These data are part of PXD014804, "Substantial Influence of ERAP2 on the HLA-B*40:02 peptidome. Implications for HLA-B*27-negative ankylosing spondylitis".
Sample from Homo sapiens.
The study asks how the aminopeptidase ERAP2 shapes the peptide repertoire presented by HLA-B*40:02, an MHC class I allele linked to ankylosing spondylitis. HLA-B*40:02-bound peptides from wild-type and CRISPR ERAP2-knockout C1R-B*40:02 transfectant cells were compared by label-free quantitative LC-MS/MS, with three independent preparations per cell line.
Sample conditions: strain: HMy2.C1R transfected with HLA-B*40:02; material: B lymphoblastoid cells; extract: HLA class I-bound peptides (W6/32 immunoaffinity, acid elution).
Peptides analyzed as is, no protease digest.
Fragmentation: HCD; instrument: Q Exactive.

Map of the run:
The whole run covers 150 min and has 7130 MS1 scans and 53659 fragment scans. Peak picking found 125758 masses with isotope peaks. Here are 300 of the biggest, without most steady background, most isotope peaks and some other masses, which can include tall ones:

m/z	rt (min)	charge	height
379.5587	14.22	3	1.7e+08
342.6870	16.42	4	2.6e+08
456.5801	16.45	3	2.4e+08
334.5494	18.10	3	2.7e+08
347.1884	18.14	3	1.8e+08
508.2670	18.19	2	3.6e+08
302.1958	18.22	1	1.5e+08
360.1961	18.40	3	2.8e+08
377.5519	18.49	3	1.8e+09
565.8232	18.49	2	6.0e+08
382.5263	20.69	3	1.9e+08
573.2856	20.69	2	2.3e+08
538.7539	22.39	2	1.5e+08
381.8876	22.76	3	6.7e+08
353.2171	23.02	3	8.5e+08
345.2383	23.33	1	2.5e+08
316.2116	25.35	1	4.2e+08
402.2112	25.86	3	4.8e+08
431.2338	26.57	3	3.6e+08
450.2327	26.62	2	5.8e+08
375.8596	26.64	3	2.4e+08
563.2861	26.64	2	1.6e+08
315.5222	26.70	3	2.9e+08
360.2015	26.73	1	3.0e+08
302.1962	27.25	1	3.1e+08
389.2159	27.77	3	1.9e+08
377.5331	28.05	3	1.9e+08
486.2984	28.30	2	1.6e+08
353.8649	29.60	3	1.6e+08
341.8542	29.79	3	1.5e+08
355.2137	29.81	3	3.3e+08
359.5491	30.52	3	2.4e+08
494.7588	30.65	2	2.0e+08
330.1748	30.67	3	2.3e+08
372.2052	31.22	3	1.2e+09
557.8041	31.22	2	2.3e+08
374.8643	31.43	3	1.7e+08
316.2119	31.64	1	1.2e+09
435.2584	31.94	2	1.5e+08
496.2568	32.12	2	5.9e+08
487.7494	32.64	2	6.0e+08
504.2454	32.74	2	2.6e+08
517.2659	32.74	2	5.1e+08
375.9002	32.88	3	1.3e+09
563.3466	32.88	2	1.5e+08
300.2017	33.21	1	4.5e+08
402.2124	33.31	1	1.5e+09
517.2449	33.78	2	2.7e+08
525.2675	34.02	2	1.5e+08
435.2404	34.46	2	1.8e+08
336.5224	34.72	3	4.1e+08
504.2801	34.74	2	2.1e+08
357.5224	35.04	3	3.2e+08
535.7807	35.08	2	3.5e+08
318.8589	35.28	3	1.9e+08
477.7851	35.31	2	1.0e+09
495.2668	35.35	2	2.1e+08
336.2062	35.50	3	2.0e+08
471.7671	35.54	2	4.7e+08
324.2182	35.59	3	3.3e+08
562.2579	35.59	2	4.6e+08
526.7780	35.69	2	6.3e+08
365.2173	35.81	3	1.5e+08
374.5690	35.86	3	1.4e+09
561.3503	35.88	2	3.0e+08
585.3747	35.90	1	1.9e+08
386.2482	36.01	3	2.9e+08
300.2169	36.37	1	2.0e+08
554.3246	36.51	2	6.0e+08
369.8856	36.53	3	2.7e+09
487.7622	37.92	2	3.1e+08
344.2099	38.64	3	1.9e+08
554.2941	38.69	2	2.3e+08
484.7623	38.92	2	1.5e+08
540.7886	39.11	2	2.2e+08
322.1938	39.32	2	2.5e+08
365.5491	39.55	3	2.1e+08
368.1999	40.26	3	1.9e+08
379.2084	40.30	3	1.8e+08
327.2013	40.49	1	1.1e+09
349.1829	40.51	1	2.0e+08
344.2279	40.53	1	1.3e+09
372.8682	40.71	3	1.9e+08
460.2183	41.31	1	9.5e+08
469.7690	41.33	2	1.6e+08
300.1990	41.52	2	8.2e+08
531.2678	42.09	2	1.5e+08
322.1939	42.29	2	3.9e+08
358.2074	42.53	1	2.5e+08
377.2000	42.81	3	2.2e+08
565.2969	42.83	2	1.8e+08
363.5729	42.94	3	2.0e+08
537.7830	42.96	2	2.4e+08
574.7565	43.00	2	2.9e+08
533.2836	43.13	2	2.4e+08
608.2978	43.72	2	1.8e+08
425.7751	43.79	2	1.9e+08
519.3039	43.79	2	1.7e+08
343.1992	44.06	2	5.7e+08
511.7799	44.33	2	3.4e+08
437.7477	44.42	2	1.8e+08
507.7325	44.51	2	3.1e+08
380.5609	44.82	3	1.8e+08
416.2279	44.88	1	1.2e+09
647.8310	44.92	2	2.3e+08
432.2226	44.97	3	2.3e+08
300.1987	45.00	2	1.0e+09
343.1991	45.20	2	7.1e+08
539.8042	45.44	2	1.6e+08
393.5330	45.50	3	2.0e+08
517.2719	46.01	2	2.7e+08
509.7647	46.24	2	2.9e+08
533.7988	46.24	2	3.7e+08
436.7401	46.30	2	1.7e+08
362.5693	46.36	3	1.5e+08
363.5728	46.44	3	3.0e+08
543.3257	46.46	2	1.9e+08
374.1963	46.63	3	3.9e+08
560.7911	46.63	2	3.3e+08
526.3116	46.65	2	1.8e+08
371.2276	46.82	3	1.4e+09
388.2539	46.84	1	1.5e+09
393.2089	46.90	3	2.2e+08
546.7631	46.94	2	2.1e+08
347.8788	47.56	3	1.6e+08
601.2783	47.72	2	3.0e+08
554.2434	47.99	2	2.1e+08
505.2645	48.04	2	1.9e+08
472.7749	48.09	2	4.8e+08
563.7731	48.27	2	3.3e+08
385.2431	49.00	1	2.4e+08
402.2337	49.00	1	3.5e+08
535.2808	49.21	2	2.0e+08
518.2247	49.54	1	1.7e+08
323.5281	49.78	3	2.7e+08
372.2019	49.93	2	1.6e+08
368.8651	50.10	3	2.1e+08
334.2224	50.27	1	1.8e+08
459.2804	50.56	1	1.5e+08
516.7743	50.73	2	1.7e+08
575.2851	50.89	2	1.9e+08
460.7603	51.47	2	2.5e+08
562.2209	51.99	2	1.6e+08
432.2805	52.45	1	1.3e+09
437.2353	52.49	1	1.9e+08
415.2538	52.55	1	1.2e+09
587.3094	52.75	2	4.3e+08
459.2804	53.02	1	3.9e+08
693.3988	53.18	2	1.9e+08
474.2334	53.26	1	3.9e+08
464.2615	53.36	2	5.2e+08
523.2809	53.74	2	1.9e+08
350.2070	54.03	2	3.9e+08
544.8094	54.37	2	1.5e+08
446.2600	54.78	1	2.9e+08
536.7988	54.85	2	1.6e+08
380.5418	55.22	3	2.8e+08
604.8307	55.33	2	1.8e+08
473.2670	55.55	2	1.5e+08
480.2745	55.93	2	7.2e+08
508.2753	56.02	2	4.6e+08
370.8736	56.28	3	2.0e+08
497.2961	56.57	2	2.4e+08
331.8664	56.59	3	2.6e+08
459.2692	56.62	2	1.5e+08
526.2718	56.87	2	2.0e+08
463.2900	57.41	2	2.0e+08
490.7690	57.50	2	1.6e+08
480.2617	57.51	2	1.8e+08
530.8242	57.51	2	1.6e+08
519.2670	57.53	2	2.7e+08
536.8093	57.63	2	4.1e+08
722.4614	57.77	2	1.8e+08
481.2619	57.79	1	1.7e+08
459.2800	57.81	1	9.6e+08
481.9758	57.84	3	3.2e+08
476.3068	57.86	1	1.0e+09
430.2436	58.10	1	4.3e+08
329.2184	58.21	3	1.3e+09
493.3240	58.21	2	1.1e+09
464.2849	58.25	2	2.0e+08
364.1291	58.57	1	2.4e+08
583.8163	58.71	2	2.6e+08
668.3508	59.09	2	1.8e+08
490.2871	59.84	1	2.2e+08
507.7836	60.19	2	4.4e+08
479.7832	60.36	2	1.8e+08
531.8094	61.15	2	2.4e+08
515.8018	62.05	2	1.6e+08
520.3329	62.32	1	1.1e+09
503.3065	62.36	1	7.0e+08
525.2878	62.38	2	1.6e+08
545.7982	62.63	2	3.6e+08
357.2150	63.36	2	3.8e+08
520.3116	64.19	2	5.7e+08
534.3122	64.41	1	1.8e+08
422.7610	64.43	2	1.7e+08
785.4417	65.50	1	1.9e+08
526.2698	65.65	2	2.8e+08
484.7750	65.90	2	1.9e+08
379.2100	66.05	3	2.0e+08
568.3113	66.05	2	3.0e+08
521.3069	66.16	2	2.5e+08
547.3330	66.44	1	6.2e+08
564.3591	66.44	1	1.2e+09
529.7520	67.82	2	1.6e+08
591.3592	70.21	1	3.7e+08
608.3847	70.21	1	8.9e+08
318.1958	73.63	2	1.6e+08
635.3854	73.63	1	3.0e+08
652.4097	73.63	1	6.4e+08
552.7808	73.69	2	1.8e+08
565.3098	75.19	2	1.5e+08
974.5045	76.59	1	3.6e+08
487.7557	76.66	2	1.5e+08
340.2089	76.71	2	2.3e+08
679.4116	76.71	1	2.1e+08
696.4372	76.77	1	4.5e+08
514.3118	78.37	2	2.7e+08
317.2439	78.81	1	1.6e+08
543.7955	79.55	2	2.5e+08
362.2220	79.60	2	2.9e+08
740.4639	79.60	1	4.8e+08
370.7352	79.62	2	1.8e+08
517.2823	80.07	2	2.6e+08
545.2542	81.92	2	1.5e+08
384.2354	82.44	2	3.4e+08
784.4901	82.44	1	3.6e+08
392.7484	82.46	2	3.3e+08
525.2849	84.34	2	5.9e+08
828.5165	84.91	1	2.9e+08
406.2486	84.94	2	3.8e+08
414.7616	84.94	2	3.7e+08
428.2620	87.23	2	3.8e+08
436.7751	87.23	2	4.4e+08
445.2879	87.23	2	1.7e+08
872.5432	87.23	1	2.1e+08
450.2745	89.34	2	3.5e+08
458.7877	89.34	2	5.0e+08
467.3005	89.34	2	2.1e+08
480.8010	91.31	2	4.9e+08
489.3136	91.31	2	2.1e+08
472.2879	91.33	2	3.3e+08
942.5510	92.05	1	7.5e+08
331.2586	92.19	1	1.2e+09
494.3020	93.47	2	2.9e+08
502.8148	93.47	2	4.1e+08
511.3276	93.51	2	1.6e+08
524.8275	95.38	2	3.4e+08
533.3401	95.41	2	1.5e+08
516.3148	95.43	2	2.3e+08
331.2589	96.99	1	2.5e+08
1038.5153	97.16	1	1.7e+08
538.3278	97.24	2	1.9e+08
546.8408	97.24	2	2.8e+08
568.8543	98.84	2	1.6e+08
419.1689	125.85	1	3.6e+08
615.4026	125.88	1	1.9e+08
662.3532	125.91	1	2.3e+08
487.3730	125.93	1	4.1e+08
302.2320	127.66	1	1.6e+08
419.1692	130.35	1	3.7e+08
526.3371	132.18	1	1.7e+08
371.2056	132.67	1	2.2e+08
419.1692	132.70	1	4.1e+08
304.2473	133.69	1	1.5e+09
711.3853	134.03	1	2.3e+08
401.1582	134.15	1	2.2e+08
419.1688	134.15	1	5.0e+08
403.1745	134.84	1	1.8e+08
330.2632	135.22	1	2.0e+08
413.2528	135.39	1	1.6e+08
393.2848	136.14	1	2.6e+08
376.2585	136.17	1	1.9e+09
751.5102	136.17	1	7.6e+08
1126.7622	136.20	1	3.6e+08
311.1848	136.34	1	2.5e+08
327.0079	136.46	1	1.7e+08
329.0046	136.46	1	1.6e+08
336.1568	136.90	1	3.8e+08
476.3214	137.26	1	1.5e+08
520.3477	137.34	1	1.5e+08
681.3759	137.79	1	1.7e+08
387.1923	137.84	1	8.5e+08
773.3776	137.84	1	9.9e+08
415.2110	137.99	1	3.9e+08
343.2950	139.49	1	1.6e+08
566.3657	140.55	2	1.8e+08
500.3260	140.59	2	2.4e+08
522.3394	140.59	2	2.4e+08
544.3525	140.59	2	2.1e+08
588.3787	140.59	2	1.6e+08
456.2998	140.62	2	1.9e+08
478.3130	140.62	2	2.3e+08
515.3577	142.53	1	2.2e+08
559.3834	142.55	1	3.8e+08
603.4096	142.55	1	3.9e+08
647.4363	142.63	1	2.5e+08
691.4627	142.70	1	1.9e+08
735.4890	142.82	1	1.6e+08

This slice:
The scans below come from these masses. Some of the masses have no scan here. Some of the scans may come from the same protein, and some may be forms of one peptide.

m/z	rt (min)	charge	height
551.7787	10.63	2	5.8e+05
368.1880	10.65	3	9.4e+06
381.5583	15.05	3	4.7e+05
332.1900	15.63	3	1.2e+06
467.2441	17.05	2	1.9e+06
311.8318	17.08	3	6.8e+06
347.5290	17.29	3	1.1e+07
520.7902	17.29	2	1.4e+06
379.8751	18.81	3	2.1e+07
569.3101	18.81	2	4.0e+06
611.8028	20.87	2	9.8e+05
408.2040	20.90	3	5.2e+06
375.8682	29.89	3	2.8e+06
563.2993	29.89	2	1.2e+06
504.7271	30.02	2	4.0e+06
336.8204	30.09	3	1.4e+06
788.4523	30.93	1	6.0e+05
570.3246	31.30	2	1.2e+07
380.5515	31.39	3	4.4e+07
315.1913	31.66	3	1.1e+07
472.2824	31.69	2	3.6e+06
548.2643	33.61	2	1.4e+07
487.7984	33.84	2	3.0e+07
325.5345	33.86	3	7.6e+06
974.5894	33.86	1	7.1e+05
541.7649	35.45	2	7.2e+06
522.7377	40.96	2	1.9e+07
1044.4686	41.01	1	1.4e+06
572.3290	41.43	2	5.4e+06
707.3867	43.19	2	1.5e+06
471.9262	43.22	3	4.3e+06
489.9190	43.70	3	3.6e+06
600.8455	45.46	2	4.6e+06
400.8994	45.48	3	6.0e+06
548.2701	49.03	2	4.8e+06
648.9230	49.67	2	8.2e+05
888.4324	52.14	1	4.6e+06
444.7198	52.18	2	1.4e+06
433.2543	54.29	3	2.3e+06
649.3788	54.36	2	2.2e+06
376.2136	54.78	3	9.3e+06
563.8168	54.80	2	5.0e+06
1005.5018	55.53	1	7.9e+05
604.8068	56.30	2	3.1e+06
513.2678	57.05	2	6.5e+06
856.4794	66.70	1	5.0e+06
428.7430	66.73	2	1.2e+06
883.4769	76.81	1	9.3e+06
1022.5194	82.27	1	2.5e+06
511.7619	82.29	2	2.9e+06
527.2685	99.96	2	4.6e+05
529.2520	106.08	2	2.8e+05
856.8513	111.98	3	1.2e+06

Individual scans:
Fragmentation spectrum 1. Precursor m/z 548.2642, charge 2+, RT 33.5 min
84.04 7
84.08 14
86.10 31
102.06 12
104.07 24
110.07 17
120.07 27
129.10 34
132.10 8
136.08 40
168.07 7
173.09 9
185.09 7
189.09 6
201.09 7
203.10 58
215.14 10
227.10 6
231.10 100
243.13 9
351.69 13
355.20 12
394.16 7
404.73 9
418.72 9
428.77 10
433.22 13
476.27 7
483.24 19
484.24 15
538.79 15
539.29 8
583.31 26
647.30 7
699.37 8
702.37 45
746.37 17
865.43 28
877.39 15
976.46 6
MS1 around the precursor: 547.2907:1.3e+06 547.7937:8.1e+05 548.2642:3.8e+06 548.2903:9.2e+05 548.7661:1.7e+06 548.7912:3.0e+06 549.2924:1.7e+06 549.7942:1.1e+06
Peak identities:
- 84.04: immonium E-H2O
- 84.08: immonium K-NH3
- 102.06: y1-H2O
- 120.07: y1
- 136.08: immonium Y
- 203.10: a2
- 227.10: internal PE
- 231.10: b2
- 351.69: y6++
- 355.20: internal PEK
- 394.16: b3
- 433.22: y7++
- 476.27: y4
- 484.24: internal PEKE
- 583.31: internal PEKEV
- 702.37: y6
- 865.43: y7
- 877.39: b7
- 976.46: b8
Candidate sequences:
  TEYPEKEVT [very strong]

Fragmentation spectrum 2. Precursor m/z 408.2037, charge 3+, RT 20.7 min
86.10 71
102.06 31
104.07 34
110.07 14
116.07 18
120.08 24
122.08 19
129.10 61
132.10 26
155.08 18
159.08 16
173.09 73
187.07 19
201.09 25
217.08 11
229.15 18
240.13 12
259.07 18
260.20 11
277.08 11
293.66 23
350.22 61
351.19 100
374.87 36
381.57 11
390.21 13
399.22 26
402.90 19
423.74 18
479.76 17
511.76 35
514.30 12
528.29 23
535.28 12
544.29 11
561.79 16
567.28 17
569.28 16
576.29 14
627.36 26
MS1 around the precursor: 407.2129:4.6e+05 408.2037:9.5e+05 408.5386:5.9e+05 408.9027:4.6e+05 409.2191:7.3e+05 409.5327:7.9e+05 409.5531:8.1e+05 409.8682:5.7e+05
Peak identities:
- 86.10: immonium L/I
- 102.06: immonium E
- 132.10: y1
- 173.09: a2
- 201.09: b2
- 260.20: y2
- 479.76: y8-CH4SO++
- 511.76: y8++
- 514.30: internal QKEK
- 544.29: y9-CH4SO++
- 567.28: y9-H2O++
- 576.29: y9++
Candidate sequences:
  AEM(+15.99)ETQKEKI [strong]

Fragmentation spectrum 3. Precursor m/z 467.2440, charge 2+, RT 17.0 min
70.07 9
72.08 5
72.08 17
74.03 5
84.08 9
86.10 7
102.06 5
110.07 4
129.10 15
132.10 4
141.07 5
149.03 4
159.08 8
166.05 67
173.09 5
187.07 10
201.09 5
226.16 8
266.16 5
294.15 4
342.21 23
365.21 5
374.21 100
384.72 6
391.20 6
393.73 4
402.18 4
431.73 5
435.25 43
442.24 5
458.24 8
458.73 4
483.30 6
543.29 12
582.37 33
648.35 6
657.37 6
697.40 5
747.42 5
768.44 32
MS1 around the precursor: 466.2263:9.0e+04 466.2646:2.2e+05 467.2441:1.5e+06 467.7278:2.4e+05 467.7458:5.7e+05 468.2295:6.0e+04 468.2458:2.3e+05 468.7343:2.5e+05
Peak identities:
- 159.08: a2
- 166.05: y1
- 187.07: b2
- 226.16: internal PK
- 294.15: y2
- 342.21: y6-CH4SO++
- 365.21: y6-H2O++
- 374.21: y6++
- 384.72: b7++
- 391.20: y3
- 431.73: y7++
- 435.25: precursor-CH4SO++
- 442.24: b4
- 458.24: precursor-H2O++
- 458.73: precursor-NH3++
- 483.30: internal RTPK
- 543.29: b5
- 648.35: y5
- 747.42: y6
- 768.44: b7
Candidate sequences:
  ADVRTPKM(+15.99) [very strong]

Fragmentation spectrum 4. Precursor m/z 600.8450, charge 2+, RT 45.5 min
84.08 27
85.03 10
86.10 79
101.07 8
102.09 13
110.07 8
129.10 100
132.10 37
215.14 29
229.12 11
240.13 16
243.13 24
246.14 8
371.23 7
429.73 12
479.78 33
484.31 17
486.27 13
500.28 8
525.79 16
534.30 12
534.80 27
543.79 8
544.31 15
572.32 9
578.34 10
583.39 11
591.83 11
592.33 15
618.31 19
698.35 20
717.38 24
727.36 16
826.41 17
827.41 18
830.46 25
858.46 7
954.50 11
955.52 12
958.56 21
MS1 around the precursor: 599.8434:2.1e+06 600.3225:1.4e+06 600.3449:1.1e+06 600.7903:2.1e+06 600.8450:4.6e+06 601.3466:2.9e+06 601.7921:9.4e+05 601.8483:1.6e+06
Peak identities:
- 84.08: immonium K-NH3
- 86.10: immonium L/I
- 132.10: y1
- 215.14: a2
- 229.12: y2-NH3
- 243.13: b2
- 246.14: y2
- 371.23: b3
- 479.78: y8++
- 484.31: b4
- 544.31: y9++
- 592.33: precursor-NH3++
- 618.31: y5
- 717.38: y6
- 830.46: y7
- 958.56: y8
Candidate sequences:
  LEKLVKEDNL [very strong]

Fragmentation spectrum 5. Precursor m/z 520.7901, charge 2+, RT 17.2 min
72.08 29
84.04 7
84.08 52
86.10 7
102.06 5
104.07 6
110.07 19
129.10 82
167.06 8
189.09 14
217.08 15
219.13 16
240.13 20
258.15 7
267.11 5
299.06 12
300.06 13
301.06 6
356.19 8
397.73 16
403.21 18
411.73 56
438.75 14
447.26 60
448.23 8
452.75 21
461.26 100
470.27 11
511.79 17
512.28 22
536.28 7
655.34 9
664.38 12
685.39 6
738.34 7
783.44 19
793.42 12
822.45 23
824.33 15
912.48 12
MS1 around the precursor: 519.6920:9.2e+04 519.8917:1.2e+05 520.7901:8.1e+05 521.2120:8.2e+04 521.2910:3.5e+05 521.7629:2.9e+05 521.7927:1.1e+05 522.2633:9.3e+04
Peak identities:
- 72.08: immonium V
- 84.04: immonium E-H2O
- 84.08: immonium K-NH3
- 86.10: immonium L/I
- 102.06: y1-H2O
- 110.07: immonium H
- 219.13: y2
- 240.13: b2-H2O
- 258.15: b2
- 267.11: internal EH
- 356.19: y3
- 403.21: b7-NH3++
- 411.73: b7++
- 448.23: y8-NH3++
- 452.75: b8-NH3++
- 461.26: b8++
- 511.79: precursor-H2O++
- 512.28: precursor-NH3++
- 655.34: y6
- 685.39: b6
- 783.44: y7
- 822.45: b7
- 912.48: y8
Candidate sequences:
  KEKGLEHVT [very strong]

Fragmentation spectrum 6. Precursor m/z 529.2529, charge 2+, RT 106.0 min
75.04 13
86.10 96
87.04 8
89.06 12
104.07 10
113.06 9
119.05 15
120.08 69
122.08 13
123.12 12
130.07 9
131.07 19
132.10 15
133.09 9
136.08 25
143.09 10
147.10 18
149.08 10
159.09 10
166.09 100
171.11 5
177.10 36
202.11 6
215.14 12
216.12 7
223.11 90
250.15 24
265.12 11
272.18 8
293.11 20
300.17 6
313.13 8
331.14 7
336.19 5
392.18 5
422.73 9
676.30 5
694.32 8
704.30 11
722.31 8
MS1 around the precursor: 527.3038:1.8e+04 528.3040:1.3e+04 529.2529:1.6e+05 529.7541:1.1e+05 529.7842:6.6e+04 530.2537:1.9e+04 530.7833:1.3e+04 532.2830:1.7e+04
Peak identities:
- 86.10: immonium L/I
- 120.08: immonium F
- 136.08: immonium Y
- 159.09: immonium W
- 166.09: y1
- 171.11: internal IG
- 223.11: y2
- 265.12: a2
- 272.18: internal WI-CO
- 293.11: b2
- 300.17: internal WI
- 313.13: internal GSW-H2O
- 331.14: internal GSW
- 336.19: y3
- 392.18: b3
- 694.32: a6
- 704.30: b6-H2O
- 722.31: b6
Candidate sequences:
  YEVGSWIGF [very strong]

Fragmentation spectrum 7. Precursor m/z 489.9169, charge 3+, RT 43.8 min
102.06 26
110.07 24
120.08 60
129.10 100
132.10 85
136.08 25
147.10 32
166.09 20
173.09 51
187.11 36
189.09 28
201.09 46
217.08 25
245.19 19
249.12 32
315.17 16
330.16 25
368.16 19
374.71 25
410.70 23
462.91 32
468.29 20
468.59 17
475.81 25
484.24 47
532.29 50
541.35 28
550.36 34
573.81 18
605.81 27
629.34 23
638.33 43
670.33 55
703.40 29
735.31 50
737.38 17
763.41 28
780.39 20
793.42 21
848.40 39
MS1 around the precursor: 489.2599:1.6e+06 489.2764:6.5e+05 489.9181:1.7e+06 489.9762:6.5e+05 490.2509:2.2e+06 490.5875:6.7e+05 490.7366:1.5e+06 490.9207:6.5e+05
Peak identities:
- 102.06: immonium E
- 120.08: immonium F
- 136.08: immonium Y
- 315.17: y5++
- 330.16: b5-NH3++
- 468.29: y4-CH4SO
- 468.59: precursor-CH4SO+++
- 484.24: precursor-NH3+++
- 532.29: y4
- 573.81: y9-CH4SO++
- 605.81: y9++
- 629.34: y5
- 638.33: y10-CH4SO++
- 670.33: y10++
Candidate sequences:
  KEFRDYPPLRM(+15.99) [very strong]

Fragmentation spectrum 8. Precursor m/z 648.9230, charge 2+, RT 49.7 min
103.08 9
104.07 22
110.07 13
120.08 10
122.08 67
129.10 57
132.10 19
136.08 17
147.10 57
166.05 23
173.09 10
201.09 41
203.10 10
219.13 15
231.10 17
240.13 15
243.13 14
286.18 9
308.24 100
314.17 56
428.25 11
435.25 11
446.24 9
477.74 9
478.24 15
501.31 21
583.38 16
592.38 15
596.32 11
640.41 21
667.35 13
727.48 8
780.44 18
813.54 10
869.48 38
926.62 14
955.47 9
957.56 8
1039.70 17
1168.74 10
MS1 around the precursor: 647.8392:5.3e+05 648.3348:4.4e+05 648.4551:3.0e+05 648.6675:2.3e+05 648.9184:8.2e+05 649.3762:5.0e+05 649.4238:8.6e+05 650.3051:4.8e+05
Peak identities:
- 132.10: y1
- 240.13: b2-H2O
- 243.13: y2-NH3
- 583.38: b10++
- 640.41: precursor-NH3++
- 813.54: y7
- 926.62: y8
- 1039.70: y9
- 1168.74: y10
Candidate sequences:
  KEILLRKGVQL [very strong]

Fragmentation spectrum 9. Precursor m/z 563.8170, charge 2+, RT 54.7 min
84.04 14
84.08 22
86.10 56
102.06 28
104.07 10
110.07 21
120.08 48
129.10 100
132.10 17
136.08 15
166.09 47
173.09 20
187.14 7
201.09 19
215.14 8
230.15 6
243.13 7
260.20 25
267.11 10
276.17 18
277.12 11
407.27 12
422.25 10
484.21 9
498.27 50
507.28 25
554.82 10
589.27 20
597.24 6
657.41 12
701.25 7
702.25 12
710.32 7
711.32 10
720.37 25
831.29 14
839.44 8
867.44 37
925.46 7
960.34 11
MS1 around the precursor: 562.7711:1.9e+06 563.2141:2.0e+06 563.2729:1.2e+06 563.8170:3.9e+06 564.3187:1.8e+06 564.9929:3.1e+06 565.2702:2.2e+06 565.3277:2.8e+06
Peak identities:
- 84.04: a1
- 84.08: immonium K-NH3
- 86.10: immonium L/I
- 102.06: immonium E
- 110.07: immonium H
- 120.08: immonium F
- 132.10: y1
- 230.15: internal TK
- 260.20: y2
- 276.17: internal FK
- 407.27: y3
- 498.27: b8++
- 554.82: precursor-H2O++
- 589.27: b5-H2O
- 657.41: y5
- 720.37: b6
- 839.44: a7
- 867.44: b7
Candidate sequences:
  (-17.03)-QETKHIFKI [very strong]

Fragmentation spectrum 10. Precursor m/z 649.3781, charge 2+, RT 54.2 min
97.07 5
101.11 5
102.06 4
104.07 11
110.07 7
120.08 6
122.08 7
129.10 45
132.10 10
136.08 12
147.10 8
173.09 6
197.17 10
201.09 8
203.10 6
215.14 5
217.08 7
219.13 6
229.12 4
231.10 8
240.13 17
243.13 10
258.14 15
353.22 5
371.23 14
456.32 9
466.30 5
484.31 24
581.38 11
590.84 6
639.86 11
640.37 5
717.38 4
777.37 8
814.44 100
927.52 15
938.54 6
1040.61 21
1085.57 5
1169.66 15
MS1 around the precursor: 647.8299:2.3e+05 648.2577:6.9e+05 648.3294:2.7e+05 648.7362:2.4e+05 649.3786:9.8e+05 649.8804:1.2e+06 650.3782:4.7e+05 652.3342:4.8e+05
Peak identities:
- 101.11: a1
- 102.06: immonium E
- 215.14: internal EL-CO
- 229.12: y2-H2O
- 240.13: b2-H2O
- 243.13: internal EL
- 258.14: b2
- 353.22: b3-H2O
- 371.23: b3
- 456.32: a4
- 466.30: b4-H2O
- 484.31: b4
- 590.84: b10++
- 640.37: precursor-H2O++
- 717.38: y6
- 814.44: y7
- 927.52: y8
- 1040.61: y9
- 1169.66: y10
Candidate sequences:
  KELLPSVRQEV [very strong]

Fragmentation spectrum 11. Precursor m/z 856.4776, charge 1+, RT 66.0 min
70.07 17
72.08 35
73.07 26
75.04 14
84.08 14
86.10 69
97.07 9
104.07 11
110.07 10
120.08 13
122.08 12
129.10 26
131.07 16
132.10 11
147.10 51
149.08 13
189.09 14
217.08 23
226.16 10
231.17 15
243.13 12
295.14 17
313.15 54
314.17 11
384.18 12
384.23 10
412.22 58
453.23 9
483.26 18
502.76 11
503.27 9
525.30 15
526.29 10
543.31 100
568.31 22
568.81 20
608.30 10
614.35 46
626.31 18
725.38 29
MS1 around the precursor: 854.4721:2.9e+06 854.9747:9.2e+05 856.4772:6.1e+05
Peak identities:
- 70.07: immonium P
- 72.08: immonium V
- 86.10: immonium L/I
- 132.10: y1
- 231.17: y2
- 243.13: b2
- 295.14: internal PSQ-H2O
- 313.15: internal PSQ
- 314.17: b3
- 412.22: internal PSQV
- 525.30: y5-H2O
- 526.29: y5-NH3
- 543.31: y5
- 608.30: b6-H2O
- 614.35: y6
- 626.31: b6
- 725.38: b7
Candidate sequences:
  IEAPSQVL [very strong]

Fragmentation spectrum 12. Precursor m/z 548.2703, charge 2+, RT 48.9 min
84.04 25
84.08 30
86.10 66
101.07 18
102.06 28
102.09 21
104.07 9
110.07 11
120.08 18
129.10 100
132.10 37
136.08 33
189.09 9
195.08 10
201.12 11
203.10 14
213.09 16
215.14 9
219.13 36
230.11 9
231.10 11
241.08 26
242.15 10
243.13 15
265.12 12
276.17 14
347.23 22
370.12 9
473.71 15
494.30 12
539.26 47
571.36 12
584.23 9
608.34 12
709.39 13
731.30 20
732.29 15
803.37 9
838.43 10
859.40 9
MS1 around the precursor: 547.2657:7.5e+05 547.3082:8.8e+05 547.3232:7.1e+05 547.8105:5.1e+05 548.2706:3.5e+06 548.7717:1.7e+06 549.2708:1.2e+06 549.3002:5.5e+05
Peak identities:
- 84.04: immonium E-H2O
- 84.08: immonium K-NH3
- 86.10: immonium L/I
- 101.07: a1
- 102.06: immonium E
- 120.08: immonium F
- 132.10: y1
- 201.12: y2-H2O
- 203.10: internal ET-CO
- 213.09: internal ET-H2O
- 219.13: y2
- 230.11: a2
- 231.10: internal ET
- 241.08: b2-NH3
- 276.17: internal FK
- 347.23: y3
- 370.12: b3-NH3
- 473.71: b8-H2O++
- 494.30: y4
- 539.26: precursor-H2O++
- 584.23: b5-H2O
- 608.34: y5
- 709.39: y6
- 731.30: b6-H2O
- 732.29: b6-NH3
- 838.43: y7
- 859.40: b7-H2O
Candidate sequences:
  QEETNFKSL [very strong]

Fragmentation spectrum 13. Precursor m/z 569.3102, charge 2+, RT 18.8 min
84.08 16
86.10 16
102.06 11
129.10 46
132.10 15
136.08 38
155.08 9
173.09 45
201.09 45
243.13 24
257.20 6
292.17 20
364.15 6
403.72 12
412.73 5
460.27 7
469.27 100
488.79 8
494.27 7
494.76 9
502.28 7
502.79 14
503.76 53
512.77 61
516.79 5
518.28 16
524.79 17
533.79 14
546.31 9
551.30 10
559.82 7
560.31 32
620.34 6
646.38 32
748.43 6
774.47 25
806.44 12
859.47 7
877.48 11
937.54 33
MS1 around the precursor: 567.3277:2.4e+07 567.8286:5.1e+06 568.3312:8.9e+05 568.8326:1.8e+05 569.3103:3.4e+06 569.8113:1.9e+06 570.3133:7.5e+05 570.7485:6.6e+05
Peak identities:
- 84.08: immonium K-NH3
- 86.10: immonium L/I
- 102.06: immonium E
- 132.10: y1
- 136.08: immonium Y
- 173.09: a2
- 201.09: b2
- 243.13: y2-H2O
- 257.20: internal KK
- 292.17: internal YK
- 364.15: b3
- 460.27: y7-H2O++
- 469.27: y7++
- 494.76: b8-H2O++
- 503.76: b8++
- 518.28: y4
- 524.79: y8-H2O++
- 533.79: y8++
- 560.31: precursor-H2O++
- 620.34: b5
- 646.38: y5
- 748.43: b6
- 774.47: y6
- 859.47: b7-H2O
- 877.48: b7
- 937.54: y7
Candidate sequences:
  AEYKKKEEL [very strong]

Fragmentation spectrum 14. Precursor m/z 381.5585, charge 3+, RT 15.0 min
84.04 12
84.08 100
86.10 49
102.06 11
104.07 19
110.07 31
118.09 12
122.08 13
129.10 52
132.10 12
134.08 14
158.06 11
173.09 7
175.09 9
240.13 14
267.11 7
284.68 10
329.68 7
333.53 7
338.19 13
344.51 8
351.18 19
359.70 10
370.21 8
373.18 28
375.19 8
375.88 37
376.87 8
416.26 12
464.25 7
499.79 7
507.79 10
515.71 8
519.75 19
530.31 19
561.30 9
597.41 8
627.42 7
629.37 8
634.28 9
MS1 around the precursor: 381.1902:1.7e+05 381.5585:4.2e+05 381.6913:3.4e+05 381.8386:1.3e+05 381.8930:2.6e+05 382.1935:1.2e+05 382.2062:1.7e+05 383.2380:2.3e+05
Peak identities:
- 84.04: immonium E-H2O
- 84.08: immonium K-NH3
- 86.10: immonium L/I
- 102.06: immonium E
- 132.10: y1
- 240.13: b2-H2O
- 375.88: precursor-NH3+++
- 416.26: y3
- 507.79: y8++
- 530.31: y4
- 629.37: y5
Candidate sequences:
  KEKQVNQRI [very strong]

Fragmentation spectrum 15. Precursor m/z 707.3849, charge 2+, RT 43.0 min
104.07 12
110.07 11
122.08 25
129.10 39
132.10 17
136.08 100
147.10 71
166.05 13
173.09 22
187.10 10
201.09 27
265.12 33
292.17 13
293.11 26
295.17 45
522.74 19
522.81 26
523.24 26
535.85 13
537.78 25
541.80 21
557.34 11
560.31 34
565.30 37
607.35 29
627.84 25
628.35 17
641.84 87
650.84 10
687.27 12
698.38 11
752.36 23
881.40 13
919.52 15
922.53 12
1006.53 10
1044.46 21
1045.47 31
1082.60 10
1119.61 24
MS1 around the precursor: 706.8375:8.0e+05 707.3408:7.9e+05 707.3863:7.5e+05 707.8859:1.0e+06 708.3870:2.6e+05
Relative to scan 13, this peptide measures about 276.15 Da heavier. Shared peaks include that scan's b2 and y1. Moved by the same mass, divided by the ion's charge: that scan's b8++ to 641.84 (b10++ here), y5 to 922.53 (y7 here), y7++ to 607.35 (y9++ here).
Peak identities:
- 132.10: y1
- 136.08: immonium Y
- 173.09: a2
- 201.09: b2
- 265.12: internal EY-CO
- 292.17: internal YK
- 293.11: internal EY
- 295.17: y2
- 560.31: b9++
- 607.35: y9++
- 641.84: b10++
- 698.38: precursor-H2O++
- 922.53: y7
- 1006.53: b8
- 1119.61: b9
Candidate sequences:
  AEYKKKEELYL [very strong]

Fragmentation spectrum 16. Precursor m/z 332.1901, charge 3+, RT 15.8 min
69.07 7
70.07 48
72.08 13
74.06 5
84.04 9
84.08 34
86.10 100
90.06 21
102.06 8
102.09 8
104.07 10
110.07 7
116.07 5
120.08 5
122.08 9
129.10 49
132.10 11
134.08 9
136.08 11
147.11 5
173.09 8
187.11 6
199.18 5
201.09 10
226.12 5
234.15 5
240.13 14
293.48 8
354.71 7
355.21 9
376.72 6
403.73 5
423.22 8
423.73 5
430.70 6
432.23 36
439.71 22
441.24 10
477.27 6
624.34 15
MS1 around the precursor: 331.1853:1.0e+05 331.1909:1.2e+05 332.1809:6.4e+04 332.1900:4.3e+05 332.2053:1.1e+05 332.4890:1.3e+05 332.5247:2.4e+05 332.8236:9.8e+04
Peak identities:
- 74.06: y1++
- 84.04: immonium E-H2O
- 84.08: immonium K-NH3
- 86.10: immonium L/I
- 102.06: immonium E
- 120.08: immonium F
- 129.10: y1-H2O
- 147.11: y1
- 234.15: y2
- 376.72: y6++
- 432.23: y7-H2O++
- 441.24: y7++
- 477.27: y4
- 624.34: y5
Candidate sequences:
  IEKFDKSK [very strong]

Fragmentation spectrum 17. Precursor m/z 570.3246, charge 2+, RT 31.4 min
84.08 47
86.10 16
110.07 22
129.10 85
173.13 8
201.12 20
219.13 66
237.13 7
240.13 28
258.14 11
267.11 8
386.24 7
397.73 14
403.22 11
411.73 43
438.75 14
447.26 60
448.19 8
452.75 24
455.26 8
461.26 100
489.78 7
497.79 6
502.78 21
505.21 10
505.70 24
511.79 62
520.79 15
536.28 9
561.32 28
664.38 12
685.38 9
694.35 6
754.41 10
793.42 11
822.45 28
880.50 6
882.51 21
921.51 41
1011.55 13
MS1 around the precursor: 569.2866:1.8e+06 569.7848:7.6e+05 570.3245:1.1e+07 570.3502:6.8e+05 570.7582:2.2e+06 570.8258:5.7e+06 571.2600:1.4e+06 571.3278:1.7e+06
Against scan 5, this peptide measures about 99.07 Da heavier. Shared peaks include scan 5's b2, b6, b7, b7++ and b8++. Shifted by that mass: scan 5's y3 to 455.26 (y4 here), y6 to 754.41 (y7 here), y7 to 882.51 (y8 here), y8 to 1011.55 (y9 here).
Peak identities:
- 84.08: immonium K-NH3
- 86.10: immonium L/I
- 110.07: immonium H
- 201.12: y2-H2O
- 219.13: y2
- 237.13: internal HV
- 240.13: b2-H2O
- 258.14: b2
- 267.11: internal EH
- 386.24: b3
- 403.22: b7-NH3++
- 411.73: b7++
- 452.75: b8-NH3++
- 455.26: y4
- 461.26: b8++
- 502.78: b9-H2O++
- 511.79: b9++
- 561.32: precursor-H2O++
- 685.38: b6
- 754.41: y7
- 822.45: b7
- 882.51: y8
- 921.51: b8
- 1011.55: y9
Candidate sequences:
  KEKGLEHVTV [very strong]

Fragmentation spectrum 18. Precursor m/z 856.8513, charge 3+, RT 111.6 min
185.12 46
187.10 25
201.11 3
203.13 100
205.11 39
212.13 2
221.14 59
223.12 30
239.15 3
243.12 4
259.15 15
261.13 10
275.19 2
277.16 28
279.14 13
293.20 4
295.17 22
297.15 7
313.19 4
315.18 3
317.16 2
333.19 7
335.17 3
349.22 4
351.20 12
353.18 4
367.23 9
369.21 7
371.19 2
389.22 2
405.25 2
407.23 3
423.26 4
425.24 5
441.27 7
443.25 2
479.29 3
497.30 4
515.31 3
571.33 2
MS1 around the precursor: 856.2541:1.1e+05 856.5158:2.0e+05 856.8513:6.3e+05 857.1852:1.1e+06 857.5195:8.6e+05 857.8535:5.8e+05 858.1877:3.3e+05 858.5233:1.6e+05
Peak identities: none made
Candidate sequences: unidentified

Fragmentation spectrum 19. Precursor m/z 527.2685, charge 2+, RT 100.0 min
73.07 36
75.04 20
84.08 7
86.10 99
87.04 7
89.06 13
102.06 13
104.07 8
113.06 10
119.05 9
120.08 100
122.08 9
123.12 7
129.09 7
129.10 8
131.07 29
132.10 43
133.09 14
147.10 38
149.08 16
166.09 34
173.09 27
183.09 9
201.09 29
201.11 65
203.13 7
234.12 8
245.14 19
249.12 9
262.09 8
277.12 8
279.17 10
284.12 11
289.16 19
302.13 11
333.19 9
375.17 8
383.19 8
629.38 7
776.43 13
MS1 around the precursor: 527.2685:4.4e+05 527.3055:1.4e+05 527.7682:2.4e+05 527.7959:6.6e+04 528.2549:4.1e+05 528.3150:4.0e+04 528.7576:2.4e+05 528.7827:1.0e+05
Peak identities:
- 86.10: immonium L/I
- 102.06: immonium E
- 120.08: immonium F
- 132.10: y1
- 173.09: a2
- 201.09: b2
- 262.09: internal M(+15.99)N
- 279.17: y2
- 284.12: b3-H2O
- 302.13: b3
- 375.17: internal LM(+15.99)N
- 383.19: b4-H2O
Candidate sequences:
  AETVLM(+15.99)NFL [very strong]

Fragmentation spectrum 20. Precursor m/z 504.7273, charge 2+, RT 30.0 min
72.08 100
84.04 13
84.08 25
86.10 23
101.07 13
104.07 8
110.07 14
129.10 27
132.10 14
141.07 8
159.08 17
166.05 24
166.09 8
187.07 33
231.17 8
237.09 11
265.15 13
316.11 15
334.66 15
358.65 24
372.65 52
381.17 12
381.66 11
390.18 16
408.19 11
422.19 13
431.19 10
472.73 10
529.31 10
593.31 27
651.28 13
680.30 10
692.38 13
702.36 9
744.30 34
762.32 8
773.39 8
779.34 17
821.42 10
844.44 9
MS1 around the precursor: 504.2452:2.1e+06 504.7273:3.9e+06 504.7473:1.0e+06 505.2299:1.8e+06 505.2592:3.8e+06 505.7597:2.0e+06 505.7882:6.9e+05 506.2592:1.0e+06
Peak identities:
- 72.08: immonium V
- 84.04: immonium E-H2O
- 84.08: immonium K-NH3
- 110.07: immonium H
- 166.09: y1
- 265.15: y2
- 372.65: b6++
- 422.19: b7++
- 472.73: precursor-CH4SO++
- 680.30: b6-CH4SO
- 744.30: b6
Candidate sequences:
  KDM(+15.99)ESHVF [strong]
Another precursor seems to contribute: GEEVAM(+15.99)RTV, charge 2, m/z 504.25; its peaks: b2 187.07, b3 316.11, y5 593.31, y6 692.38, y7 821.42

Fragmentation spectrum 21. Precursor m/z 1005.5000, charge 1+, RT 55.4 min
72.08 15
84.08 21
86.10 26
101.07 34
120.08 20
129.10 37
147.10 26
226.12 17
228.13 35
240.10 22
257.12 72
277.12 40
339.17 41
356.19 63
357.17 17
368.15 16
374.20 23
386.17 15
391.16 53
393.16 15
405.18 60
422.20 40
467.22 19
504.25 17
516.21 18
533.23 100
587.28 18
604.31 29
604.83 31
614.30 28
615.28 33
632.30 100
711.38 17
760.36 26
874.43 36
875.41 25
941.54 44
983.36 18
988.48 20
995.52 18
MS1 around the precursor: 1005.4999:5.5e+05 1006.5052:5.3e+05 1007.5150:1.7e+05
Peak identities:
- 72.08: immonium V
- 86.10: immonium L/I
- 101.07: immonium Q
- 120.08: immonium F
- 228.13: y2-H2O
- 277.12: b2
- 356.19: y3-H2O
- 368.15: internal EQQ-H2O
- 374.20: y3
- 386.17: internal EQQ
- 405.18: b3
- 516.21: b4-NH3
- 533.23: b4
- 604.31: a5
- 614.30: b5-H2O
- 615.28: b5-NH3
- 632.30: b5
- 760.36: b6
Candidate sequences:
  FEQQVQNL [very strong]

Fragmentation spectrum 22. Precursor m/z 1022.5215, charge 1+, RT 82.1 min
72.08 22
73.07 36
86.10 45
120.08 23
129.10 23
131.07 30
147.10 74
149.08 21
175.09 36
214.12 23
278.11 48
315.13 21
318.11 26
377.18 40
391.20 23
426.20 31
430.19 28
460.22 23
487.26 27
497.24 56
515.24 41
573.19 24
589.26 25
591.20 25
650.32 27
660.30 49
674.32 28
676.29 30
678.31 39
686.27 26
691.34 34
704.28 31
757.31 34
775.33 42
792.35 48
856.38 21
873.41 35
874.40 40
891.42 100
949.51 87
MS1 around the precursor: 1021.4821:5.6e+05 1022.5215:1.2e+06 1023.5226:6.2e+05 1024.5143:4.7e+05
Peak identities:
- 72.08: immonium V
- 86.10: immonium L/I
- 315.13: b4
- 377.18: internal YNV
- 391.20: internal LYN
- 497.24: b6-H2O
- 515.24: b6
- 650.32: a7
- 660.30: b7-H2O
- 678.31: b7
- 775.33: b8-NH3
- 792.35: b8
- 873.41: b9-H2O
- 874.40: b9-NH3
- 891.42: b9
Candidate sequences:
  AEGGSLYNVL [strong]

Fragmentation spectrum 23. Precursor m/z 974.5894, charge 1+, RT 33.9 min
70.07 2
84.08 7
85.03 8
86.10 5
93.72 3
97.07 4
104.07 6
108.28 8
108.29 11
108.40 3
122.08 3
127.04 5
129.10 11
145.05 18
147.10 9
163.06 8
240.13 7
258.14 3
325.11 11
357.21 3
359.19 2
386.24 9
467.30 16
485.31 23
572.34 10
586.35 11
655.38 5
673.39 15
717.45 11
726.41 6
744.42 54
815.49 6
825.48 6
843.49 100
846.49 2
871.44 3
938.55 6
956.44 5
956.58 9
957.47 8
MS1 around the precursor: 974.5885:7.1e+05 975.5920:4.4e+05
Peak identities:
- 84.08: immonium K-NH3
- 86.10: immonium L/I
- 258.14: b2
- 357.21: internal EKV
- 359.19: internal VSTA
- 386.24: b3
- 467.30: b4-H2O
- 485.31: b4
- 572.34: b5
- 655.38: b6-H2O
- 673.39: b6
- 717.45: y7
- 726.41: b7-H2O
- 744.42: b7
- 815.49: a8
- 825.48: b8-H2O
- 843.49: b8
- 846.49: y8
- 956.58: precursor-H2O
Candidate sequences:
  KEKVSTAVL [very strong]

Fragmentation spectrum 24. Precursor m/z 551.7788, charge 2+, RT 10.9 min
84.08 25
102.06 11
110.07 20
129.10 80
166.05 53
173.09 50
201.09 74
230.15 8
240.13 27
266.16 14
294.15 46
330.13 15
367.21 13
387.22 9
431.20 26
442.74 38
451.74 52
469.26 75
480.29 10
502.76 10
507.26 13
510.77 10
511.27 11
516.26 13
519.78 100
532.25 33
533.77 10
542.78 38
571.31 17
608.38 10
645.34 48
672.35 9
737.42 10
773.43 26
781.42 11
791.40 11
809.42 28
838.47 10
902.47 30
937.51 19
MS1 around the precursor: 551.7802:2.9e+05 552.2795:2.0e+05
Peak identities:
- 84.08: immonium K-NH3
- 102.06: immonium E
- 110.07: immonium H
- 166.05: y1
- 173.09: a2
- 201.09: b2
- 230.15: y2-CH4SO
- 266.16: internal HK
- 294.15: y2
- 330.13: b3
- 367.21: y3-CH4SO
- 387.22: y6++
- 431.20: y3
- 442.74: y7-H2O++
- 451.74: y7++
- 469.26: b8++
- 480.29: internal KLTH
- 507.26: y8-H2O++
- 516.26: y8++
- 519.78: precursor-CH4SO++
- 532.25: y4
- 542.78: precursor-H2O++
- 571.31: b5
- 645.34: y5
- 773.43: y6
- 781.42: a7
- 791.40: b7-H2O
- 809.42: b7
- 902.47: y7
- 937.51: b8
Candidate sequences:
  AEEKLTHKM(+15.99) [strong]

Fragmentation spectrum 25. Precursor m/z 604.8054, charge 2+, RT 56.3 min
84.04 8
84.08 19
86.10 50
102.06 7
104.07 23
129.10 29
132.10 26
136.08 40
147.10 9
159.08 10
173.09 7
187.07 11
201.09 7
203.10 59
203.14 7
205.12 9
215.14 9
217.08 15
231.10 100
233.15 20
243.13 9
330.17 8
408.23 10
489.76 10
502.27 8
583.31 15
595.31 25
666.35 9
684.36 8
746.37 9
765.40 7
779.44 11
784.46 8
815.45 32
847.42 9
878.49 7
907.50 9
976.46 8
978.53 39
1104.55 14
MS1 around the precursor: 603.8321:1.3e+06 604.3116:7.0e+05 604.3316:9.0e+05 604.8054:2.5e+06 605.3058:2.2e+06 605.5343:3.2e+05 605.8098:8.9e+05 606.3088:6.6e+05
Compared with scan 1, the neutral mass is about 113.08 Da heavier. Shared peaks include that scan's b2 and b8. Shifted by that mass, divided by the ion's charge: that scan's y1 to 233.15 (y2 here), y6 to 815.45 (y7 here), y6++ to 408.23 (y7++ here), y7++ to 489.76 (y8++ here).
Peak identities:
- 84.04: immonium E-H2O
- 84.08: immonium K-NH3
- 86.10: immonium L/I
- 102.06: immonium E
- 132.10: y1
- 136.08: immonium Y
- 203.10: a2
- 215.14: y2-H2O
- 231.10: b2
- 233.15: y2
- 330.17: internal EVT
- 408.23: y7++
- 489.76: y8++
- 583.31: internal PEKEV
- 684.36: internal PEKEVT
- 815.45: y7
- 976.46: b8
Candidate sequences:
  TEYPEKEVTL [strong]

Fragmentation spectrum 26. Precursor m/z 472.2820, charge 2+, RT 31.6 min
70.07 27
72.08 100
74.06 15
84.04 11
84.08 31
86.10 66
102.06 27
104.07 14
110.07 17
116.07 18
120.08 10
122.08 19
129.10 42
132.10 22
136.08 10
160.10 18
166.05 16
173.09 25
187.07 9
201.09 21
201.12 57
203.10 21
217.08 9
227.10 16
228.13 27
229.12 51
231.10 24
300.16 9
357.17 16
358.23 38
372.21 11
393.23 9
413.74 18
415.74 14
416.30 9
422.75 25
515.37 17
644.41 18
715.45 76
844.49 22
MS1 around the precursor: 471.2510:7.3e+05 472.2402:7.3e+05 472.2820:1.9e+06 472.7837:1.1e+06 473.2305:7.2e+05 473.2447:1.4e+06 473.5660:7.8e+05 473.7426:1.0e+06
Peak identities:
- 72.08: immonium V
- 84.04: immonium E-H2O
- 84.08: immonium K-NH3
- 86.10: immonium L/I
- 102.06: immonium E
- 132.10: y1
- 173.09: internal EA-CO
- 201.09: internal EA
- 201.12: a2
- 229.12: b2
- 300.16: b3
- 358.23: y6++
- 413.74: y7-H2O++
- 416.30: y3
- 422.75: y7++
- 515.37: y4
- 644.41: y5
- 715.45: y6
- 844.49: y7
Candidate sequences:
  VEAEVKRL [very strong]

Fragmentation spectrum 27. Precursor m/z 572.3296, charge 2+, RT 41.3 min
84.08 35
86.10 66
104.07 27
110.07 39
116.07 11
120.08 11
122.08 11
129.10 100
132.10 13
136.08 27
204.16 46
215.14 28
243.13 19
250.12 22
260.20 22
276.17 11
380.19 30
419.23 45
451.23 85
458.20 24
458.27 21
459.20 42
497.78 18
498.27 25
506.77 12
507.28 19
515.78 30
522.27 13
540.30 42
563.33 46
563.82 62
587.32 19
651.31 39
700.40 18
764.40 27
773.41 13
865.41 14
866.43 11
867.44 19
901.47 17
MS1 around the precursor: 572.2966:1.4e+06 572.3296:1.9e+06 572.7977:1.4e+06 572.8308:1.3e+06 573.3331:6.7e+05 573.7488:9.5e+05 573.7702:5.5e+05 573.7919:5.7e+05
Against scan 9, the neutral mass is about 17.03 Da heavier. Shared peaks include scan 9's y1 and y2. Shifted by that mass, divided by the ion's charge: that scan's b8++ to 506.77.
Peak identities:
- 84.08: immonium K-NH3
- 86.10: immonium L/I
- 110.07: immonium H
- 120.08: immonium F
- 132.10: y1
- 260.20: y2
- 497.78: b8-H2O++
- 498.27: b8-NH3++
- 506.77: b8++
- 563.33: precursor-H2O++
- 563.82: precursor-NH3++
- 867.44: b7-NH3
Candidate sequences:
  QETKHIFKI [moderate]

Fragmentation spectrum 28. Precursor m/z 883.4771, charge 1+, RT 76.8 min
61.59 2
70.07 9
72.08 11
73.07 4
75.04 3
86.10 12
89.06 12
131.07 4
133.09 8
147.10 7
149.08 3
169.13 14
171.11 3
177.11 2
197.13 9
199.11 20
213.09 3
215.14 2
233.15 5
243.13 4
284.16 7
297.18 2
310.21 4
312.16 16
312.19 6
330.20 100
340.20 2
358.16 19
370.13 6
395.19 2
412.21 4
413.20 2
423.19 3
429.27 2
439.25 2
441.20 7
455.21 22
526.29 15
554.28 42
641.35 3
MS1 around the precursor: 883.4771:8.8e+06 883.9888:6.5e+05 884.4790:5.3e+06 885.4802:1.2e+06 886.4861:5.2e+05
Peak identities:
- 70.07: immonium P
- 72.08: immonium V
- 86.10: immonium L/I
- 169.13: internal PV-CO
- 171.11: internal PT-CO
- 197.13: internal PV
- 199.11: internal PT
- 213.09: internal DP
- 215.14: a2
- 233.15: y2
- 243.13: b2
- 312.16: internal DPV
- 312.19: y3-H2O
- 330.20: y3
- 358.16: b3
- 429.27: y4
- 441.20: internal EDPV
- 455.21: b4
- 526.29: a5
- 554.28: b5
- 641.35: y6
Candidate sequences:
  IEDPVPTL [very strong]

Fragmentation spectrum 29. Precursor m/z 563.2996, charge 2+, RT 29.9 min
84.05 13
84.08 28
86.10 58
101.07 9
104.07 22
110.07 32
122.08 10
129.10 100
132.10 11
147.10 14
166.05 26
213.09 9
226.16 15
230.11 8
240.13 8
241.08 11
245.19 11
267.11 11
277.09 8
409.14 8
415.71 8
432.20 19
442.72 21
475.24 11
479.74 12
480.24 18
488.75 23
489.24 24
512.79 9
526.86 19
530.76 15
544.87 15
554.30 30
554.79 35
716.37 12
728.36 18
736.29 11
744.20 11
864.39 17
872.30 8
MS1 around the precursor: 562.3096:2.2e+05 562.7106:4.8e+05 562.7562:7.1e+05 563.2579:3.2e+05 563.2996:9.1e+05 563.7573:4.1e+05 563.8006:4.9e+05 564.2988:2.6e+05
Peak identities:
- 84.05: immonium E-H2O
- 84.08: immonium K-NH3
- 86.10: immonium L/I
- 101.07: a1
- 110.07: immonium H
- 132.10: y1
- 230.11: a2
- 241.08: b2-NH3
- 245.19: y2
- 432.20: b7-H2O++
- 488.75: b8-H2O++
- 489.24: b8-NH3++
- 554.30: precursor-H2O++
- 554.79: precursor-NH3++
- 736.29: b6-NH3
- 864.39: b7-NH3
Candidate sequences:
  QETQHEKIL [strong]

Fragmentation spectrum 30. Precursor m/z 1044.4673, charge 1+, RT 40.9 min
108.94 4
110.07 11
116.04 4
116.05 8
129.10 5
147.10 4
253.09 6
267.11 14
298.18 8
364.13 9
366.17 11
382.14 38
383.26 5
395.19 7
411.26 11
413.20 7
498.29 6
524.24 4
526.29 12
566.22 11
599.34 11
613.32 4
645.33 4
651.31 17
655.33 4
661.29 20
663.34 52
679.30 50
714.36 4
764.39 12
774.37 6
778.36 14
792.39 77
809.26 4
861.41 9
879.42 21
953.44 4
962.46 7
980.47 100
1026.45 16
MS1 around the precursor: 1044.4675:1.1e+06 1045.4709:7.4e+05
Peak identities:
- 110.07: immonium H
- 253.09: y2
- 267.11: b2
- 298.18: internal PSI
- 366.17: y3
- 382.14: b3
- 411.26: internal PSII
- 413.20: internal DPSI
- 498.29: internal PSIIS
- 566.22: b5
- 599.34: y6-CH4SO
- 645.33: y6-H2O
- 651.31: a6
- 661.29: b6-H2O
- 663.34: y6
- 679.30: b6
- 714.36: y7-CH4SO
- 764.39: a7
- 774.37: b7-H2O
- 778.36: y7
- 792.39: b7
- 861.41: b8-H2O
- 879.42: b8
- 980.47: precursor-CH4SO
- 1026.45: precursor-H2O
Candidate sequences:
  HEDPSIISM(+15.99) [very strong]

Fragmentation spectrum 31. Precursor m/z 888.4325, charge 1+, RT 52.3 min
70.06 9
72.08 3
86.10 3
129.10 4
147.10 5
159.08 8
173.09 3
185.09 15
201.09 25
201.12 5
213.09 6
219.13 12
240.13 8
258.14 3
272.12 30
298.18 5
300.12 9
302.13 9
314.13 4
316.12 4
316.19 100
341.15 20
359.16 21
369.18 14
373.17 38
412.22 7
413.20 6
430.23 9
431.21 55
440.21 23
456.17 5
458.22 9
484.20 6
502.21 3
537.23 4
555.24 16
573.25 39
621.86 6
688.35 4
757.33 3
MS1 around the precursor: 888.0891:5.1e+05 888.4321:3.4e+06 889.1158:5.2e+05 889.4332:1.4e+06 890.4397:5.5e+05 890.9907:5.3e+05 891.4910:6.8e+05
Peak identities:
- 70.06: immonium P
- 72.08: immonium V
- 86.10: immonium L/I
- 159.08: internal AS
- 173.09: a2
- 185.09: internal PS
- 201.09: b2
- 201.12: y2-H2O
- 213.09: internal DP
- 219.13: y2
- 240.13: internal ASV-H2O
- 258.14: internal ASV
- 272.12: b3
- 298.18: y3-H2O
- 300.12: internal DPS
- 302.13: internal SVD
- 316.19: y3
- 341.15: b4-H2O
- 359.16: b4
- 373.17: internal ASVD
- 413.20: y4-H2O
- 430.23: a5
- 431.21: y4
- 440.21: b5-H2O
- 458.22: b5
- 555.24: b6-H2O
- 573.25: b6
- 688.35: y7
- 757.33: b8
Candidate sequences:
  AEASVDPSL [very strong]

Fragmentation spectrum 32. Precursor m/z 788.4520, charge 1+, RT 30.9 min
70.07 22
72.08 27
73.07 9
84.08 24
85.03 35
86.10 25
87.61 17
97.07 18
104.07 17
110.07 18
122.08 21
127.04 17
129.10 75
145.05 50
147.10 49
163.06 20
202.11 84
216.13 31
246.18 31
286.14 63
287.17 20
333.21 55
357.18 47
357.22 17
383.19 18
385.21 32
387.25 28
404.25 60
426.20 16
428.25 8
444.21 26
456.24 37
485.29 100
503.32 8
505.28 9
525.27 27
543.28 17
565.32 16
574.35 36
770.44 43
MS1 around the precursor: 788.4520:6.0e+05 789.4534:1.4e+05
Peak identities:
- 72.08: immonium V
- 84.08: immonium K-NH3
- 246.18: y2
- 286.14: b3
- 287.17: internal ASK
- 333.21: y3
- 357.18: internal DAVA
- 357.22: a4
- 385.21: b4
- 404.25: y4
- 428.25: a5
- 456.24: b5
- 503.32: y5
- 525.27: b6-H2O
- 543.28: b6
- 574.35: y6
- 770.44: precursor-H2O
Candidate sequences:
  VDAVASKV [very strong]

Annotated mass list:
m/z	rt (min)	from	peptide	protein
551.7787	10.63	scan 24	AEEKLTHKM(+15.99)	STMN1
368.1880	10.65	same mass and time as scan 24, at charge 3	AEEKLTHKM(+15.99)	STMN1
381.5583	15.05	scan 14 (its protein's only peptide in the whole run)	KEKQVNQRI	POLK (rests on one peptide)
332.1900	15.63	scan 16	IEKFDKSK	TMSB4X (or a close relative)
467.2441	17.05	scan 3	ADVRTPKM(+15.99)	AIFM2
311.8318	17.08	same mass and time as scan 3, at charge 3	ADVRTPKM(+15.99)	AIFM2
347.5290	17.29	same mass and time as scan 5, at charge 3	KEKGLEHVT	ENY2
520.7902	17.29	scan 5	KEKGLEHVT	ENY2
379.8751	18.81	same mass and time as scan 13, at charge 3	AEYKKKEEL	SMC4
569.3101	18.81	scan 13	AEYKKKEEL	SMC4
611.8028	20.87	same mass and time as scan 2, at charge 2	AEM(+15.99)ETQKEKI	SMC4
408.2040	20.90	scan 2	AEM(+15.99)ETQKEKI	SMC4
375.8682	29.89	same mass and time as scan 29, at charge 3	QETQHEKIL	PSMD1
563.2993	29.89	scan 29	QETQHEKIL	PSMD1
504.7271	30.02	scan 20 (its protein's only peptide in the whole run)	KDM(+15.99)ESHVF	MED15 (rests on one peptide)
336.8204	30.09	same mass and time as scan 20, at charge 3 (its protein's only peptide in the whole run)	KDM(+15.99)ESHVF	MED15 (rests on one peptide)
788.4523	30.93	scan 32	VDAVASKV	CHMP1A
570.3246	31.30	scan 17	KEKGLEHVTV	ENY2
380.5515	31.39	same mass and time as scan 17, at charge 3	KEKGLEHVTV	ENY2
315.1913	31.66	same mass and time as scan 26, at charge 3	VEAEVKRL	SMC4
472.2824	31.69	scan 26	VEAEVKRL	SMC4
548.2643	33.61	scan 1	TEYPEKEVT	AIFM2
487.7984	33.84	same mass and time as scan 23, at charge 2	KEKVSTAVL	PSMD1
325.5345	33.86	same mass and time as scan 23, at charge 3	KEKVSTAVL	PSMD1
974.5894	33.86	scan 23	KEKVSTAVL	PSMD1
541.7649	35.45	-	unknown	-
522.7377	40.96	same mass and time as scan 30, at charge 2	HEDPSIISM(+15.99)	NOL8
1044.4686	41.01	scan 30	HEDPSIISM(+15.99)	NOL8
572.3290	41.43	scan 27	QETKHIFKI (uncertain)	POP4, if the peptide is right
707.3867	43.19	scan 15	AEYKKKEELYL	SMC4
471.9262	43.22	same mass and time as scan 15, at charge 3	AEYKKKEELYL	SMC4
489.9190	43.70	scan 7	KEFRDYPPLRM(+15.99)	TECR
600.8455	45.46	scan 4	LEKLVKEDNL	PSMD1
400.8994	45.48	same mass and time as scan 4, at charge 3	LEKLVKEDNL	PSMD1
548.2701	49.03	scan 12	QEETNFKSL	SMC4
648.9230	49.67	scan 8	KEILLRKGVQL	AIFM2
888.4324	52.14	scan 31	AEASVDPSL	UTP3
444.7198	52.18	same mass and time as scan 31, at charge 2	AEASVDPSL	UTP3
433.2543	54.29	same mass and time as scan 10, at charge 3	KELLPSVRQEV	AIFM2
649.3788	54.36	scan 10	KELLPSVRQEV	AIFM2
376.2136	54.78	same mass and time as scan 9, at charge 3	(-17.03)-QETKHIFKI	POP4
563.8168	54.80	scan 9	(-17.03)-QETKHIFKI	POP4
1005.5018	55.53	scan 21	FEQQVQNL	CHMP1A
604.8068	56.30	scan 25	TEYPEKEVTL	AIFM2
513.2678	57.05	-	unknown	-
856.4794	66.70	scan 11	IEAPSQVL	MAP3K7
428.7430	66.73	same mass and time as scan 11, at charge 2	IEAPSQVL	MAP3K7
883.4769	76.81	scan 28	IEDPVPTL	CNOT3
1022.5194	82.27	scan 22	AEGGSLYNVL	MAP3K7
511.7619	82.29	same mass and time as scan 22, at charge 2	AEGGSLYNVL	MAP3K7
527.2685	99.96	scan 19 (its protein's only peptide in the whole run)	AETVLM(+15.99)NFL	CTU1 (rests on one peptide)
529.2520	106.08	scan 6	YEVGSWIGF	TECR
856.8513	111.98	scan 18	unknown	-

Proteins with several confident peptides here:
- Scans 1, 3, 8, 10 and 25: 5 peptides of Ferroptosis suppressor protein 1 (AIFM2, Q9BRQ8). These scans cover residues 163-172, 182-203 and 287-294 of its 373 residues.
- Scans 2, 12, 13, 15 and 26: 5 peptides of Structural maintenance of chromosomes protein 4 (SMC4, Q9NTJ3). These scans cover residues 335-344, 567-575, 880-887 and 1094-1104 of its 1288 residues.
- Scans 4, 23 and 29: 3 peptides of 26S proteasome non-ATPase regulatory subunit 1 (PSMD1, Q99460). These scans cover residues 233-242, 537-545 and 825-833 of its 953 residues.
- Scans 5 and 17: 2 peptides of Transcription and mRNA export factor ENY2 (ENY2, Q9NPA8). These scans cover residues 55-64 of its 101 residues.
- Scans 6 and 7: 2 peptides of Very-long-chain enoyl-CoA reductase (TECR, Q9NZ01). These scans cover residues 250-258 and 291-301 of its 308 residues.
- Scans 11 and 22: 2 peptides of Mitogen-activated protein kinase kinase kinase 7 (MAP3K7, O43318). These scans cover residues 19-26 and 107-116 of its 606 residues.
- Scans 21 and 32: 2 peptides of Charged multivesicular body protein 1a (CHMP1A, Q9HD42). These scans cover residues 69-76 and 115-122 of its 196 residues.